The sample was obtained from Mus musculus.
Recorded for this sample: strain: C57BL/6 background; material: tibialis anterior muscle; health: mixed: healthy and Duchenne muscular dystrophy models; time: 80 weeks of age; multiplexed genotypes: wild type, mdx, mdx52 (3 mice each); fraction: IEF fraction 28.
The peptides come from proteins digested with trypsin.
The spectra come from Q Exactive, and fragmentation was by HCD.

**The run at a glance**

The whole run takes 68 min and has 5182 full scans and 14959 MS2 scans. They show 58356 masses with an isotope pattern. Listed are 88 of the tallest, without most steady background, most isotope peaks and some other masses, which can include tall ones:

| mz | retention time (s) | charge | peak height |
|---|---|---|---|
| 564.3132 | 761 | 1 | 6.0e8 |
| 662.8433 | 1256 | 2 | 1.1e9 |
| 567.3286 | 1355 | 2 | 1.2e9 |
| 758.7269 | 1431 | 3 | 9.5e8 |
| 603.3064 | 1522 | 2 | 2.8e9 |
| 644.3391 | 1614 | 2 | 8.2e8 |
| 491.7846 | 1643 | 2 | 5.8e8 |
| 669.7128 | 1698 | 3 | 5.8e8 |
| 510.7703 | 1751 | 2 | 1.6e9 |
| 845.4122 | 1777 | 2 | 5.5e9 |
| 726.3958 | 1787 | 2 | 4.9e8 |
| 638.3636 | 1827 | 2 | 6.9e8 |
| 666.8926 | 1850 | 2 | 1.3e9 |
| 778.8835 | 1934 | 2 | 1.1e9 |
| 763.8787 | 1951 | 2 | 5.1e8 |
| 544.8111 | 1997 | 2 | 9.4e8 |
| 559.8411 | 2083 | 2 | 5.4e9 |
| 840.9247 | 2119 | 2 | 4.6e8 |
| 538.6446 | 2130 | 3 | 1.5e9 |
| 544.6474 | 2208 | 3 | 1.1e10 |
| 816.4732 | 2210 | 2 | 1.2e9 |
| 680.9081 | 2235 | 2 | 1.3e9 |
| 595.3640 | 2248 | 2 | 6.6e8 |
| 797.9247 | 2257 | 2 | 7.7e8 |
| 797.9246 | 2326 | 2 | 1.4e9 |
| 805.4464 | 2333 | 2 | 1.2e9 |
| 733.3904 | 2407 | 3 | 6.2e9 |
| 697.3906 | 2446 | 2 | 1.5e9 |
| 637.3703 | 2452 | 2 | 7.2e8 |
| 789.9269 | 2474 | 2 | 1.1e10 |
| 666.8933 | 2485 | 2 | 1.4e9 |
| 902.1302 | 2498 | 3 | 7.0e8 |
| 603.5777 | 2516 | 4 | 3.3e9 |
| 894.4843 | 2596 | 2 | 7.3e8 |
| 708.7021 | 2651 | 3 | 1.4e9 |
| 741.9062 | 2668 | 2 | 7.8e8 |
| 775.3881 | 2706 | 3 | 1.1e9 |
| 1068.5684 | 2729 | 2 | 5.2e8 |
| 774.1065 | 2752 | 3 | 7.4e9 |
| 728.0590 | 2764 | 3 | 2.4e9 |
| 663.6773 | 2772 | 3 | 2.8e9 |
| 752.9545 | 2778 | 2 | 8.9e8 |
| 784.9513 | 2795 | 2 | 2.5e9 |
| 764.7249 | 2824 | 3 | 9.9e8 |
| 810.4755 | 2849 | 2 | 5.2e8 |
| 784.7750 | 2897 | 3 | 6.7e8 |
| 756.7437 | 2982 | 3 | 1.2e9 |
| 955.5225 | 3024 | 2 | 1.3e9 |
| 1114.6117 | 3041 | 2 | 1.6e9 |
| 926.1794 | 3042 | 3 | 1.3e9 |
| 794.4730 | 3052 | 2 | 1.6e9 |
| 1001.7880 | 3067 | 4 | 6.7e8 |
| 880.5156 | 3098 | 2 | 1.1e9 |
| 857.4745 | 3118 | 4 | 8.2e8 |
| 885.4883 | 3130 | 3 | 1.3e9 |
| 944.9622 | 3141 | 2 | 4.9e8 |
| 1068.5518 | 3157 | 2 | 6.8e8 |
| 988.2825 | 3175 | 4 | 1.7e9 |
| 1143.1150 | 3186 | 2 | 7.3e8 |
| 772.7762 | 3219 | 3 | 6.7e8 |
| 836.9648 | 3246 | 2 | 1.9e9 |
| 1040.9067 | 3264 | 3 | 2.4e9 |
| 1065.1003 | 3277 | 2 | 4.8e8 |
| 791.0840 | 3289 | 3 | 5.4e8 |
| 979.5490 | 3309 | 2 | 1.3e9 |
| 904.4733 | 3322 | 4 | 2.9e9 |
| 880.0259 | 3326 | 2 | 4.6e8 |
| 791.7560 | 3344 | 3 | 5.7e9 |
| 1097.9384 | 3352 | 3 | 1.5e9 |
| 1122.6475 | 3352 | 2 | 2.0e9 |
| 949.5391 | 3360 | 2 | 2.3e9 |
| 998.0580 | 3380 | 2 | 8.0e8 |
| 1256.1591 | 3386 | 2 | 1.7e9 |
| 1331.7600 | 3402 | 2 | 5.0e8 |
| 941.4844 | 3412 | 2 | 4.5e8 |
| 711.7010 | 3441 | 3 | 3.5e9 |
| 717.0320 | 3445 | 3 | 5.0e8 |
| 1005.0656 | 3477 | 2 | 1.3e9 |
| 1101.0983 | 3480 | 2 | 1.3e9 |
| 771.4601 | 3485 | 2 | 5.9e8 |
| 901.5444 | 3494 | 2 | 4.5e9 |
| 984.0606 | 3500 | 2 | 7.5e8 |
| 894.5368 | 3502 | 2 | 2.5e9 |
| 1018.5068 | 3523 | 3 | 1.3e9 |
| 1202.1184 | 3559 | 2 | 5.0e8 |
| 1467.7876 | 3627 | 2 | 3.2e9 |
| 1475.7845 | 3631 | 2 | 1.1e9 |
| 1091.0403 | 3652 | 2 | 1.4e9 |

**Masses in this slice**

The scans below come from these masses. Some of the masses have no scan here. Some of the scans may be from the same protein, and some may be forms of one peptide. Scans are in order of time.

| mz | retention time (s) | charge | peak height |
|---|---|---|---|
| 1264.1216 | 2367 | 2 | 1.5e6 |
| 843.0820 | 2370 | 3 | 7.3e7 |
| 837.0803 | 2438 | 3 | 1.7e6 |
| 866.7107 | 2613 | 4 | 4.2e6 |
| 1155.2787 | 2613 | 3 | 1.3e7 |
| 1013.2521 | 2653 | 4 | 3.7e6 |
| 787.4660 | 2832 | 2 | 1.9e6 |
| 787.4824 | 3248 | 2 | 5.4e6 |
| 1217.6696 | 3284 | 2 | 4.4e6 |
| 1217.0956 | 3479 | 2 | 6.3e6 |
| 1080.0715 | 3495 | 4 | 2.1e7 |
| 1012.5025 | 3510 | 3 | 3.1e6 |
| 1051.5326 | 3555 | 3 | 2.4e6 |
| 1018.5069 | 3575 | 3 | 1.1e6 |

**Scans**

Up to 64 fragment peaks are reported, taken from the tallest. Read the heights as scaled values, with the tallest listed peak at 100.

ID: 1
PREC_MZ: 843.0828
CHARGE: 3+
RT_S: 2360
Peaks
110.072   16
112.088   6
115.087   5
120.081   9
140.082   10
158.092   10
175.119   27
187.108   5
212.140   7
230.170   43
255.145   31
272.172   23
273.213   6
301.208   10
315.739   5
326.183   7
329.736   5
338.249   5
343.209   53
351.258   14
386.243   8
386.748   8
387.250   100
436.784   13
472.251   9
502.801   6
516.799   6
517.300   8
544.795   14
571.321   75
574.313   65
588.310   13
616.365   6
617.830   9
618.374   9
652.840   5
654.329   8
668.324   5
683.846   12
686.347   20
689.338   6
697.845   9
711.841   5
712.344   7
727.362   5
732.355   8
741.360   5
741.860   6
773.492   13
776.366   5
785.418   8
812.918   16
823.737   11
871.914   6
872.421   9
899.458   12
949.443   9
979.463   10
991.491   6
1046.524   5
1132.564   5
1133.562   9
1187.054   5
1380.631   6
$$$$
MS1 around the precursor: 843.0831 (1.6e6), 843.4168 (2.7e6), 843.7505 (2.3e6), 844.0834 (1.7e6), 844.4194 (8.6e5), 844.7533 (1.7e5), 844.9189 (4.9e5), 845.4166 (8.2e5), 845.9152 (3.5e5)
Assignments: y1 +R 175.119 | y2 +P 272.172 | y3 +A 343.209 | y4 +E 472.251 | y5 +V 571.321 | y6 +D 686.347 | y7 +V 785.418 | y8 +N 899.458 | y9 +F 1046.524 | y10 +S 1133.562 | y12 +SC[+57.0215] 1380.631 | b1 +[+229.1629]-A 301.208 | b2++ +K[+229.1629] 329.736 | b3 +D 773.492 | b3++ 387.250 | b4++ +V 436.784 | b5++ +C[+57.0215] 516.799 | b6++ +D 574.313 | b7++ +S 617.830 | b8++ +C[+57.0215] 697.845 | b9++ +S 741.360 | b11++ +FN 871.914 | y1-NH3 158.092 | y2-NH3 255.145 | y3-NH3 326.183 | b8-NH3++ 689.338 | b9-H2O++ 732.355 | a1 273.213 | immonium R-NH3 112.088 | immonium F 120.081 | tag ion 230.170 | b9++ isotope 741.860 | b11++ isotope 872.421
Putative peptide: [+229.1629]-AK[+229.1629]DVC[+57.0215]DSC[+57.0215]SFNVDVEAPR
Confidence: 0.99

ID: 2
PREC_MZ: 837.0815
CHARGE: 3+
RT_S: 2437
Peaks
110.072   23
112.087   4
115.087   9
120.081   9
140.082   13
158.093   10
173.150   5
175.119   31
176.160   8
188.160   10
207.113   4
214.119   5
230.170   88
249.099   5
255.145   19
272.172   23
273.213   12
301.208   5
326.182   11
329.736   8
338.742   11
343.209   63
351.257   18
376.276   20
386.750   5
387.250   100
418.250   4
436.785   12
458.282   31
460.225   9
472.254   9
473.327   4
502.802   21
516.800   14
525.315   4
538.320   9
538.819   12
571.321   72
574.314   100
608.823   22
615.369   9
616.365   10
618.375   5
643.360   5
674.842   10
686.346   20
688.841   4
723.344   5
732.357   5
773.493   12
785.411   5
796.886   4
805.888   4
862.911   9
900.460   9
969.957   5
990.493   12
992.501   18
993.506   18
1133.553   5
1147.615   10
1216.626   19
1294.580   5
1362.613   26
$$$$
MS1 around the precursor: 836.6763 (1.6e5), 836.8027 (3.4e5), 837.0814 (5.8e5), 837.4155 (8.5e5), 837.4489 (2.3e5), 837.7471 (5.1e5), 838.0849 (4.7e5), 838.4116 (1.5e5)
Relative to scan 1, this peptide measures about 18.00 Da lighter. Recurring here: scan 1's y1, y2, y3, y4, y5, y6, y7 and y10. Shifted by that mass, divided by the ion's charge: that scan's b7++ to 608.823, b8++ to 688.841, b9++ to 732.357, b11++ to 862.911, y12 to 1362.613.
Assignments: y1 +R 175.119 | y2 +P 272.172 | y3 +A 343.209 | y4 +E 472.254 | y5 +V 571.321 | y6 +D 686.346 | y7 +V 785.411 | y10 +SFN 1133.553 | y12 +S[-18.0106]C[+57.0215] 1362.613 | b1 +[+229.1629]-A 301.208 | b2++ +K[+229.1629] 329.736 | b3 +D 773.493 | b3++ 387.250 | b4++ +V 436.785 | b5++ +C[+57.0215] 516.800 | b6 +D 1147.615 | b6++ 574.314 | b7++ +S[-18.0106] 608.823 | b8++ +C[+57.0215] 688.841 | b9++ +S 732.357 | b10++ +F 805.888 | b11++ +N 862.911 | b13++ +VD 969.957 | y1-NH3 158.093 | y2-NH3 255.145 | y3-NH3 326.182 | b9-H2O++ 723.344 | b10-H2O++ 796.886 | a1 273.213 | int NV 214.119 | immonium R-NH3 112.087 | immonium F 120.081 | tag ion 230.170
Putative peptide: [+229.1629]-AK[+229.1629]DVC[+57.0215]DS[-18.0106]C[+57.0215]SFNVDVEAPR
Confidence: 0.90

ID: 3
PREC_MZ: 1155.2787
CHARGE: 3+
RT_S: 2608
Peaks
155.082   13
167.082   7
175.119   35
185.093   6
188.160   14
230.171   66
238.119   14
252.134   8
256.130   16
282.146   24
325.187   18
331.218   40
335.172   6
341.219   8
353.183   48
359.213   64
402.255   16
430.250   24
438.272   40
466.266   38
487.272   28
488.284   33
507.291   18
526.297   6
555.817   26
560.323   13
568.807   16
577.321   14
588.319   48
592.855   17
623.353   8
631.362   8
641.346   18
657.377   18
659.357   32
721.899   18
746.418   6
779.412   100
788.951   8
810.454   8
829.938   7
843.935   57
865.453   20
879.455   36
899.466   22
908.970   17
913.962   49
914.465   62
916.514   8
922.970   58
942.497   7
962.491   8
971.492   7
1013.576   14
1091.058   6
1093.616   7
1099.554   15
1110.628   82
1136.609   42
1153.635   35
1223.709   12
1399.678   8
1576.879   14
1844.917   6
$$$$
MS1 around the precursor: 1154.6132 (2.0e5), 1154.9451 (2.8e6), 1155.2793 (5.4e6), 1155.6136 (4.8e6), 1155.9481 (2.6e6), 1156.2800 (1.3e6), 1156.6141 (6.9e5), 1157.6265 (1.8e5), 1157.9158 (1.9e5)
Assignments: y1 +R 175.119 | y4 +ALE 488.284 | b1 +[+229.1629]-E 359.213 | b2 +A 430.250 | b3 +G 487.272 | b4 +T 588.319 | b5 +A 659.357 | b8++ +PAK[+229.1629] 592.855 | b9++ +E 657.377 | b10++ +E 721.899 | b11++ +D 779.412 | b12++ +E 843.935 | b13++ +A 879.455 | b14 +S 1844.917 | b14++ 922.970 | b15++ +P 971.492 | b5-H2O 641.346 | b14-H2O++ 913.962 | b15-H2O++ 962.491 | a1 331.218 | a2 402.255 | a4 560.323 | a5 631.362 | int PG 155.082 | int SP-H2O 167.082 | int SP 185.093 | int ASP-H2O 238.119 | int PPG 252.134 | int ASP 256.130 | int SPP 282.146 | int PGLG 325.187 | int ASPP 353.183 | int PPSAL 466.266 | int PAK[+229.1629]EED 899.466 | tag ion 230.171 | b14-H2O++ isotope 914.465
Putative peptide: [+229.1629]-EAGTAPAK[+229.1629]EEDEASPPSALPPGLGSRALER picked at isotope +2
Confidence: 0.90

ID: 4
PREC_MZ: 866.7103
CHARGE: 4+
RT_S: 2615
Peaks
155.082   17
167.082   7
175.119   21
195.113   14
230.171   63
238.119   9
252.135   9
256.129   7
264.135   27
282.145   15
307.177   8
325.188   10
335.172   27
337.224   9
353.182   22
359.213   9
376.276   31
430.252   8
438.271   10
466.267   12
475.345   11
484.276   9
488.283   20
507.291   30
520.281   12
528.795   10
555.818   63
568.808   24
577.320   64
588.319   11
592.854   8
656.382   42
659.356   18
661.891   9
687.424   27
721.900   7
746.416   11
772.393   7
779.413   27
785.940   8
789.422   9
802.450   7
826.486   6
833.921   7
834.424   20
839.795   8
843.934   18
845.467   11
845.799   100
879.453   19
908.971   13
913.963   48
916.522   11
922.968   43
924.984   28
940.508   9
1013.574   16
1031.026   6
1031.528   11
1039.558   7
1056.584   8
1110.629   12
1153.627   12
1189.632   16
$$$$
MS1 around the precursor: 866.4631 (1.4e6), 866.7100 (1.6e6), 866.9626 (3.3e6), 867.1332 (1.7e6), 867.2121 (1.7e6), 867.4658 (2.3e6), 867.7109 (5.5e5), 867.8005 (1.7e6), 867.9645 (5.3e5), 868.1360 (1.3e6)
Assignments: y1 +R 175.119 | y4 +ALE 488.283 | b1 +[+229.1629]-E 359.213 | b2 +A 430.252 | b4 +GT 588.319 | b5 +A 659.356 | b8++ +PAK[+229.1629] 592.854 | b10++ +EE 721.900 | b11++ +D 779.413 | b12++ +E 843.934 | b13++ +A 879.453 | b14++ +S 922.968 | b14-H2O++ 913.963 | int ASP-H2O 238.119 | int PPG 252.135 | int ASP 256.129 | int SPP-H2O 264.135 | int SPP 282.145 | int PGLG 325.188 | int ASPP 353.182 | int PPSAL 466.267 | tag ion 230.171
Putative peptide: [+229.1629]-EAGTAPAK[+229.1629]EEDEASPPSALPPGLGSRALER picked at isotope +2
Confidence: 0.90

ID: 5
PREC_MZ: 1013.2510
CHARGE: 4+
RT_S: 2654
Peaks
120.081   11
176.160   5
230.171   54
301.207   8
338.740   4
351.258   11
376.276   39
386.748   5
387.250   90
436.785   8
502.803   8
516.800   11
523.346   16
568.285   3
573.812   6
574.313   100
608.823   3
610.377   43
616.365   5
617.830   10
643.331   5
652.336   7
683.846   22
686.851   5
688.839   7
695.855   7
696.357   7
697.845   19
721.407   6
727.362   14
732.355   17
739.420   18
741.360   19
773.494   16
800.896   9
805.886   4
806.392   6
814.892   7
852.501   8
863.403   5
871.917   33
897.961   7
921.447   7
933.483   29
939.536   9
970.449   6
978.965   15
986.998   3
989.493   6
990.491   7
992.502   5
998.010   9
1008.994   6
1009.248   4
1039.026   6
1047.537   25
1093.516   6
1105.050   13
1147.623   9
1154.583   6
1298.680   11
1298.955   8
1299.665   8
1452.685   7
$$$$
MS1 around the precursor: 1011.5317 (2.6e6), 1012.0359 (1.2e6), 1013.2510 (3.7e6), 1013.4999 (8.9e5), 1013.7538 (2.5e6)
Against scan 1, the neutral mass is about 1522.75 Da heavier. Recurring here: scan 1's b3++, b4++, b5++, b6++, b7++, b8++, b9++ and b11++.
Assignments: y1 +K[+229.1629] 376.276 | y2 +F 523.346 | y3 +S 610.377 | y4 +E 739.420 | y5 +L 852.501 | y6 +S 939.536 | y10 1298.680 | y14++ 897.961 | y15++ +A 933.483 | y16++ +E 998.010 | y17++ +V 1047.537 | y18++ +D 1105.050 | y19++ +V 1154.583 | b1 +[+229.1629]-A 301.207 | b3 +K[+229.1629]D 773.494 | b3++ 387.250 | b4++ +V 436.785 | b5++ +C[+57.0215] 516.800 | b6 +D 1147.623 | b6++ 574.313 | b7++ +S 617.830 | b8++ +C[+57.0215] 697.845 | b9++ +S 741.360 | b10++ +F 814.892 | b11++ +N 871.917 | b12++ +V 921.447 | b13++ +D 978.965 | y4-H2O 721.407 | y16-NH3++ 989.493 | y17-NH3++ 1039.026 | b7-H2O++ 608.823 | b8-H2O++ 688.839 | b9-H2O++ 732.355 | b10-H2O++ 805.886 | b11-NH3++ 863.403 | b13-NH3++ 970.449 | p-NH3++++ 1008.994 | immonium F 120.081 | tag ion 230.171 | b10-H2O++ isotope 806.392 | p-NH3++++ isotope 1009.248
Putative peptide: [+229.1629]-AK[+229.1629]DVC[+57.0215]DSC[+57.0215]SFNVDVEAPRQDSSGQSLESFK[+229.1629]
Confidence: 0.99

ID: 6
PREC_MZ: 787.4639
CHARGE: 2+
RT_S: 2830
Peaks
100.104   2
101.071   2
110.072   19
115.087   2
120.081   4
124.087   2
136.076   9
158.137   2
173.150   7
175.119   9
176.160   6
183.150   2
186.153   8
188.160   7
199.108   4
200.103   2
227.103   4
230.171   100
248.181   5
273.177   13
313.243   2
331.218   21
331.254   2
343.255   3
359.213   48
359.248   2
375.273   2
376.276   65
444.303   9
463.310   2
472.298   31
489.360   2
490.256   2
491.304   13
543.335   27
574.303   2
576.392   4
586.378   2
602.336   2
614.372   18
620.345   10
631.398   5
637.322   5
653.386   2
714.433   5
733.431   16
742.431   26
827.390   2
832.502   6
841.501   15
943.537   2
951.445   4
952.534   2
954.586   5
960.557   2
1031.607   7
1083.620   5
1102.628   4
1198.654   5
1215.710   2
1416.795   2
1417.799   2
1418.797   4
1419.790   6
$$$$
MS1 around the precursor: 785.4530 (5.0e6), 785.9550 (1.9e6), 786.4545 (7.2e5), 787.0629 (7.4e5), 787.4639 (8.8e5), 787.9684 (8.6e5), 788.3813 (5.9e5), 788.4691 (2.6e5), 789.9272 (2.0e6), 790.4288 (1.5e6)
Assignments: y1 +K[+229.1629] 376.276 | y2 +D 491.304 | y3 +E 620.345 | y4 +L 733.431 | y5 +V 832.502 | y6 +Q 960.557 | y8 +AA 1102.628 | y9 +L 1215.710 | b1 +[+229.1629]-E 359.213 | b2 +L 472.298 | b3 +A 543.335 | b4 +A 614.372 | b5 +Q 742.431 | b6 +V 841.501 | b7 +L 954.586 | b8 +E 1083.620 | b9 +D 1198.654 | y1-NH3 359.248 | y3-H2O 602.336 | y6-NH3 943.537 | a1 331.218 | a2 444.303 | a4 586.378 | a5 714.433 | int AQ 200.103 | immonium Q 101.071 | tag ion 230.171
Putative peptide: [+229.1629]-ELAAQVLEDK[+229.1629]
Confidence: 0.99

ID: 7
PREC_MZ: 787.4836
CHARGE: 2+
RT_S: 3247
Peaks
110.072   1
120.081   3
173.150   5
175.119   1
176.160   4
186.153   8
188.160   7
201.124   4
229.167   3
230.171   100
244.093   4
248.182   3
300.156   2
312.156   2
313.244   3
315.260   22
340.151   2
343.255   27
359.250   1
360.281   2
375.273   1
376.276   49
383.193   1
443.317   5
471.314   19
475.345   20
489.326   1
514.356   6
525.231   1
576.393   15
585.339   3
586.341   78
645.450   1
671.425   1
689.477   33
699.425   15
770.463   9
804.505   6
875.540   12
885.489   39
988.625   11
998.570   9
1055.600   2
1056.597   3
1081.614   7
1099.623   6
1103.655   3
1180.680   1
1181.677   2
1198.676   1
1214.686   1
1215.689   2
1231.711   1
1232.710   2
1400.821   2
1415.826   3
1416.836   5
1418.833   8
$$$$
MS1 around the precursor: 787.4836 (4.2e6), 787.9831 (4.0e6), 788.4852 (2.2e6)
Assignments: y1 +K[+229.1629] 376.276 | y2 +V 475.345 | y3 +T 576.393 | y4 +L 689.477 | y5 +D 804.505 | y6 +A 875.540 | y7 +I 988.625 | y8 +D 1103.655 | y9 +Q 1231.711 | b1 +[+229.1629]-L 343.255 | b2 +Q 471.314 | b3 +D 586.341 | b4 +I 699.425 | b5 +A 770.463 | b6 +D 885.489 | b7 +L 998.570 | b8 +T 1099.623 | y1-NH3 359.250 | y9-NH3 1214.686 | b8-H2O 1081.614 | b9-H2O 1180.680 | a1 315.260 | a2 443.317 | a4 671.425 | int TV 201.124 | int QD 244.093 | int DIA 300.156 | tag ion 230.171
Putative peptide: [+229.1629]-LQDIADLTVK[+229.1629]
Confidence: 0.99

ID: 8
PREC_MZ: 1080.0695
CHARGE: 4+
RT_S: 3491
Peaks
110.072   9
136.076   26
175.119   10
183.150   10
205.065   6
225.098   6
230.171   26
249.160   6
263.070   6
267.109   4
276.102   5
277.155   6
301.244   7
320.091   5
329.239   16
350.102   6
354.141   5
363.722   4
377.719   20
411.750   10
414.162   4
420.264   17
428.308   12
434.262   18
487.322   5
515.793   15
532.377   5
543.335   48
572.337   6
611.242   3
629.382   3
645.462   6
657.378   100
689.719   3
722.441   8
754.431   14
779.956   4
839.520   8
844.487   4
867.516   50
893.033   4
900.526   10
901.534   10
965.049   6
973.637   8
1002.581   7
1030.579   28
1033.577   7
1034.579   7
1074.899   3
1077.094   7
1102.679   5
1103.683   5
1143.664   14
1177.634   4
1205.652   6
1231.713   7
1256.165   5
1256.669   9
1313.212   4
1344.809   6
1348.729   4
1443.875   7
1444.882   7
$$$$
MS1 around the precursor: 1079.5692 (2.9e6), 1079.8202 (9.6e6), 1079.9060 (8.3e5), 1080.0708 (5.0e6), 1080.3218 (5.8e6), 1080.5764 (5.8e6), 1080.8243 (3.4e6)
Assignments: y1 +R 175.119 | y2 +K[+229.1629] 532.377 | y3 +L 645.462 | y6 +TNI 973.637 | y6++ 487.322 | y7 +E 1102.679 | y8 +E 1231.713 | y9 +L 1344.809 | y10 +V 1443.875 | y10++ 722.441 | y11++ +D 779.956 | y15+++ 689.719 | y18++ +AES 1177.634 | y20++ +TG 1256.669 | y21++ +L 1313.212 | y22++ +A 1348.729 | b1 +[+229.1629]-V 329.239 | b2 +V 428.308 | b3 +D 543.335 | b4 +N 657.378 | b5 +P 754.431 | b6 +I 867.516 | b7 +Y 1030.579 | b8 +L 1143.664 | a1 301.244 | a4 629.382 | a6 839.520 | a7 1002.581 | int M[+15.9949]G 205.065 | int SH 225.098 | int IY-CO 249.160 | int DM[+15.9949] 263.070 | int HE 267.109 | int M[+15.9949]GA 276.102 | int IY 277.155 | int DM[+15.9949]G 320.091 | int SDM[+15.9949] 350.102 | int ESH 354.141 | immonium H 110.072 | immonium Y 136.076 | tag ion 230.171 | y7 isotope 1103.683 | y10 isotope 1444.882
Putative peptide: [+229.1629]-VVDNPIYLSDM[+15.9949]GAALTGAESHELQ[+0.9840]DVLEETNILK[+229.1629]R picked at isotope +1
Confidence: 0.90

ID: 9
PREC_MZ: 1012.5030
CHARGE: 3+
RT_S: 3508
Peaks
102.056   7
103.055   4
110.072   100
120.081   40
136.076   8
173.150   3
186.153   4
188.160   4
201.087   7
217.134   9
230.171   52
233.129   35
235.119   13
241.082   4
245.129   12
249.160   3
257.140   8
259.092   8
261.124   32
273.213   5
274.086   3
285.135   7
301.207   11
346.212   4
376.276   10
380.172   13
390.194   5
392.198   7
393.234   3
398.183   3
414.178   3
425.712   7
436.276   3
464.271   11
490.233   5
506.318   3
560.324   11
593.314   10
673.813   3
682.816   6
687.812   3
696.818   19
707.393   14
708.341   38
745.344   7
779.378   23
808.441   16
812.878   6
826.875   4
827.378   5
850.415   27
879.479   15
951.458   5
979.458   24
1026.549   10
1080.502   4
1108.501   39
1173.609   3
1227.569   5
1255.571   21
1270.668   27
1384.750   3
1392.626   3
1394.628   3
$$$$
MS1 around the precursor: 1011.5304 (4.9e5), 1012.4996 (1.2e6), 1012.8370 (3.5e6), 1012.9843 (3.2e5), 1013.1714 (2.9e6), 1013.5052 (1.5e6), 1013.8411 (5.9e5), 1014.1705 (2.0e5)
Assignments: y1 +K[+229.1629] 376.276 | y3 +DS[-18.0106] 560.324 | y4 +F 707.393 | y5 +T 808.441 | y6 +A 879.479 | y7 +F 1026.549 | y8 +F 1173.609 | y9 +P 1270.668 | b1 +[+229.1629]-A 301.207 | b2 +Y 464.271 | b3 +E 593.314 | b4 +D 708.341 | b5 +A 779.378 | b6 +A 850.415 | b7 +E 979.458 | b8 +E 1108.501 | b9 +F 1255.571 | b10 +H 1392.626 | b10++ 696.818 | b11++ +P 745.344 | b12++ +Y 826.875 | b10-H2O++ 687.812 | a1 273.213 | a2 436.276 | a7 951.458 | a8 1080.502 | a9 1227.569 | int AE 201.087 | int PF-CO 217.134 | int PY-CO 233.129 | int HP 235.119 | int EE-H2O 241.082 | int PF 245.129 | int FH-CO 257.140 | int EE 259.092 | int PY 261.124 | int FH 285.135 | int PFF 392.198 | int HPY 398.183 | int EFH 414.178 | immonium E 102.056 | immonium H 110.072 | immonium F 120.081 | immonium Y 136.076 | tag ion 230.171 | b12++ isotope 827.378
Putative peptide: [+229.1629]-AYEDAAEEFHPYIPFFATFDS[-18.0106]K[+229.1629]
Confidence: 0.45
Not ruled out: [+229.1629]-AYEDAAEEFHPYIPFFATFD[-18.0106]SK[+229.1629], probability 0.45

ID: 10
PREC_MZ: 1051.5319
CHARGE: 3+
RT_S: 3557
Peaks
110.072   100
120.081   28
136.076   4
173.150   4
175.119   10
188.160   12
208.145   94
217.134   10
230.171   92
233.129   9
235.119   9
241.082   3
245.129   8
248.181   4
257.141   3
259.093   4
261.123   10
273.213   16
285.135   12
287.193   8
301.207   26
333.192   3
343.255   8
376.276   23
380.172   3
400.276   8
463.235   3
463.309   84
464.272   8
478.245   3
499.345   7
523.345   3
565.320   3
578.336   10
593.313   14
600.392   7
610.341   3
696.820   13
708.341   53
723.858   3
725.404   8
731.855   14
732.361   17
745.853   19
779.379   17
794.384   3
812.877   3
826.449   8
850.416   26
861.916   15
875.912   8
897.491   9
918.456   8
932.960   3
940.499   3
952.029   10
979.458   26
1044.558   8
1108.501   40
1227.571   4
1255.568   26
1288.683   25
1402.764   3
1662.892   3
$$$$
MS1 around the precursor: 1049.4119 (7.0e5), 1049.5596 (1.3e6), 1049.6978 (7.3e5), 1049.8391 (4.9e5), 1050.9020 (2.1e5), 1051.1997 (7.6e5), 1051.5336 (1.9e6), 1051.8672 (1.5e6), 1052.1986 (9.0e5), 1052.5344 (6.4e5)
Assignments: b1 +[+229.1629]-A 301.207 | b2 +Y 464.272 | b3 +E 593.313 | b4 +D 708.341 | b5 +A 779.379 | b6 +A 850.416 | b7 +E 979.458 | b8 +E 1108.501 | b9 +F 1255.568 | b10++ +H 696.820 | y14-H2O++ 940.499 | a1 273.213 | a3 565.320 | a9 1227.571 | int PFFA 463.235 | immonium H 110.072 | immonium F 120.081 | immonium Y 136.076 | tag ion 230.171
Putative peptide: [+229.1629]-AYEDAAEEFHPYIPFFATFDSK[+229.1629]V
Confidence: 0.90

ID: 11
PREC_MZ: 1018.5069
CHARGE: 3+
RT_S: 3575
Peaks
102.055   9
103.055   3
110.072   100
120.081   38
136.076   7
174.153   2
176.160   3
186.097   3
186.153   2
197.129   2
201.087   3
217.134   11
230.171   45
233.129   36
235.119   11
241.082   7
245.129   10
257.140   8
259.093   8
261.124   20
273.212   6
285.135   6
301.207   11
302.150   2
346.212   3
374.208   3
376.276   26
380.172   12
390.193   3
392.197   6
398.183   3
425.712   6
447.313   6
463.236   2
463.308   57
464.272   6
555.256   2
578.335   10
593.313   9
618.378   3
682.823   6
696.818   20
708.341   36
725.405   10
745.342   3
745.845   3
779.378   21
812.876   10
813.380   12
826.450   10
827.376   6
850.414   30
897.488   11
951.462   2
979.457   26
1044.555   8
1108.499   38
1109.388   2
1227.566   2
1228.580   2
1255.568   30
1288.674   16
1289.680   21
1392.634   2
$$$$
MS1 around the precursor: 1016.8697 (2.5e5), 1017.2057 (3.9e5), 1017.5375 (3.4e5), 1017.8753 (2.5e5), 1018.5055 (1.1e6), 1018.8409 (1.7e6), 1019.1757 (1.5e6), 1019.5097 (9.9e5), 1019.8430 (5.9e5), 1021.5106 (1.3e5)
Against scan 10, the neutral mass is about 99.07 Da lighter. Shared peaks include that scan's b3, b4, b5, b6, b7, b8, b9 and b10++.
Assignments: y1 +K[+229.1629] 376.276 | y2 +S 463.308 | y3 +D 578.335 | y4 +F 725.405 | y5 +T 826.450 | y6 +A 897.488 | y7 +F 1044.555 | y9 +PF 1288.674 | b1 +[+229.1629]-A 301.207 | b2 +Y 464.272 | b3 +E 593.313 | b4 +D 708.341 | b5 +A 779.378 | b6 +A 850.414 | b7 +E 979.457 | b8 +E 1108.499 | b9 +F 1255.568 | b10 +H 1392.634 | b10++ 696.818 | b11++ +P 745.342 | a1 273.212 | a7 951.462 | a9 1227.566 | int AE 201.087 | int PF-CO 217.134 | int PY-CO 233.129 | int HP 235.119 | int EE-H2O 241.082 | int PF 245.129 | int FH-CO 257.140 | int EE 259.093 | int PY 261.124 | int FH 285.135 | int PYI 374.208 | int PFF 392.197 | int HPY 398.183 | int PFFA 463.236 | immonium E 102.055 | immonium H 110.072 | immonium F 120.081 | immonium Y 136.076 | tag ion 230.171 | b11++ isotope 745.845 | a9 isotope 1228.580 | y9 isotope 1289.680
Putative peptide: [+229.1629]-AYEDAAEEFHPYIPFFATFDSK[+229.1629]
Confidence: 0.99

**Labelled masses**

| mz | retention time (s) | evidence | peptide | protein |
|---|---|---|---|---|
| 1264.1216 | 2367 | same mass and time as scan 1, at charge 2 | [+229.1629]-AK[+229.1629]DVC[+57.0215]DSC[+57.0215]SFNVDVEAPR | Mybpc2 |
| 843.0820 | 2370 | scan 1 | [+229.1629]-AK[+229.1629]DVC[+57.0215]DSC[+57.0215]SFNVDVEAPR | Mybpc2 |
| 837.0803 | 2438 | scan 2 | [+229.1629]-AK[+229.1629]DVC[+57.0215]DS[-18.0106]C[+57.0215]SFNVDVEAPR | Mybpc2 |
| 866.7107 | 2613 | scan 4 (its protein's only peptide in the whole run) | [+229.1629]-EAGTAPAK[+229.1629]EEDEASPPSALPPGLGSRALER picked at isotope +2 | Mybpc1 (rests on one peptide) |
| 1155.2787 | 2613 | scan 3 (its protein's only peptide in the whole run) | [+229.1629]-EAGTAPAK[+229.1629]EEDEASPPSALPPGLGSRALER picked at isotope +2 | Mybpc1 (rests on one peptide) |
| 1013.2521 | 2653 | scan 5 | [+229.1629]-AK[+229.1629]DVC[+57.0215]DSC[+57.0215]SFNVDVEAPRQDSSGQSLESFK[+229.1629] | Mybpc2 |
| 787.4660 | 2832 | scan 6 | [+229.1629]-ELAAQVLEDK[+229.1629] | Casq1 |
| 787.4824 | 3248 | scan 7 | [+229.1629]-LQDIADLTVK[+229.1629] | Mybpc2 |
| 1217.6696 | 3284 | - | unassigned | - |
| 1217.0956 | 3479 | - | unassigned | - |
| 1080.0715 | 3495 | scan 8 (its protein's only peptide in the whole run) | [+229.1629]-VVDNPIYLSDM[+15.9949]GAALTGAESHELQ[+0.9840]DVLEETNILK[+229.1629]R picked at isotope +1 | Lonp1 (rests on one peptide) |
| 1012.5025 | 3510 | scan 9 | [+229.1629]-AYEDAAEEFHPYIPFFATFDS[-18.0106]K[+229.1629] (site uncertain) | Casq1 |
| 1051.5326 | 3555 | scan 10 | [+229.1629]-AYEDAAEEFHPYIPFFATFDSK[+229.1629]V | Casq1 |
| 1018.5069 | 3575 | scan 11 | [+229.1629]-AYEDAAEEFHPYIPFFATFDSK[+229.1629] | Casq1 |

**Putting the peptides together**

- Scans 1, 2, 5 and 7: 3 peptides of Myosin-binding protein C, fast-type (Mybpc2, Q5XKE0). These scans cover residues 136-165 and 437-446 of its 1136 residues.
- Scans 6, 9, 10 and 11: 3 peptides of Calsequestrin-1 (Casq1, O09165). These scans cover residues 93-102 and 196-218 of its 405 residues.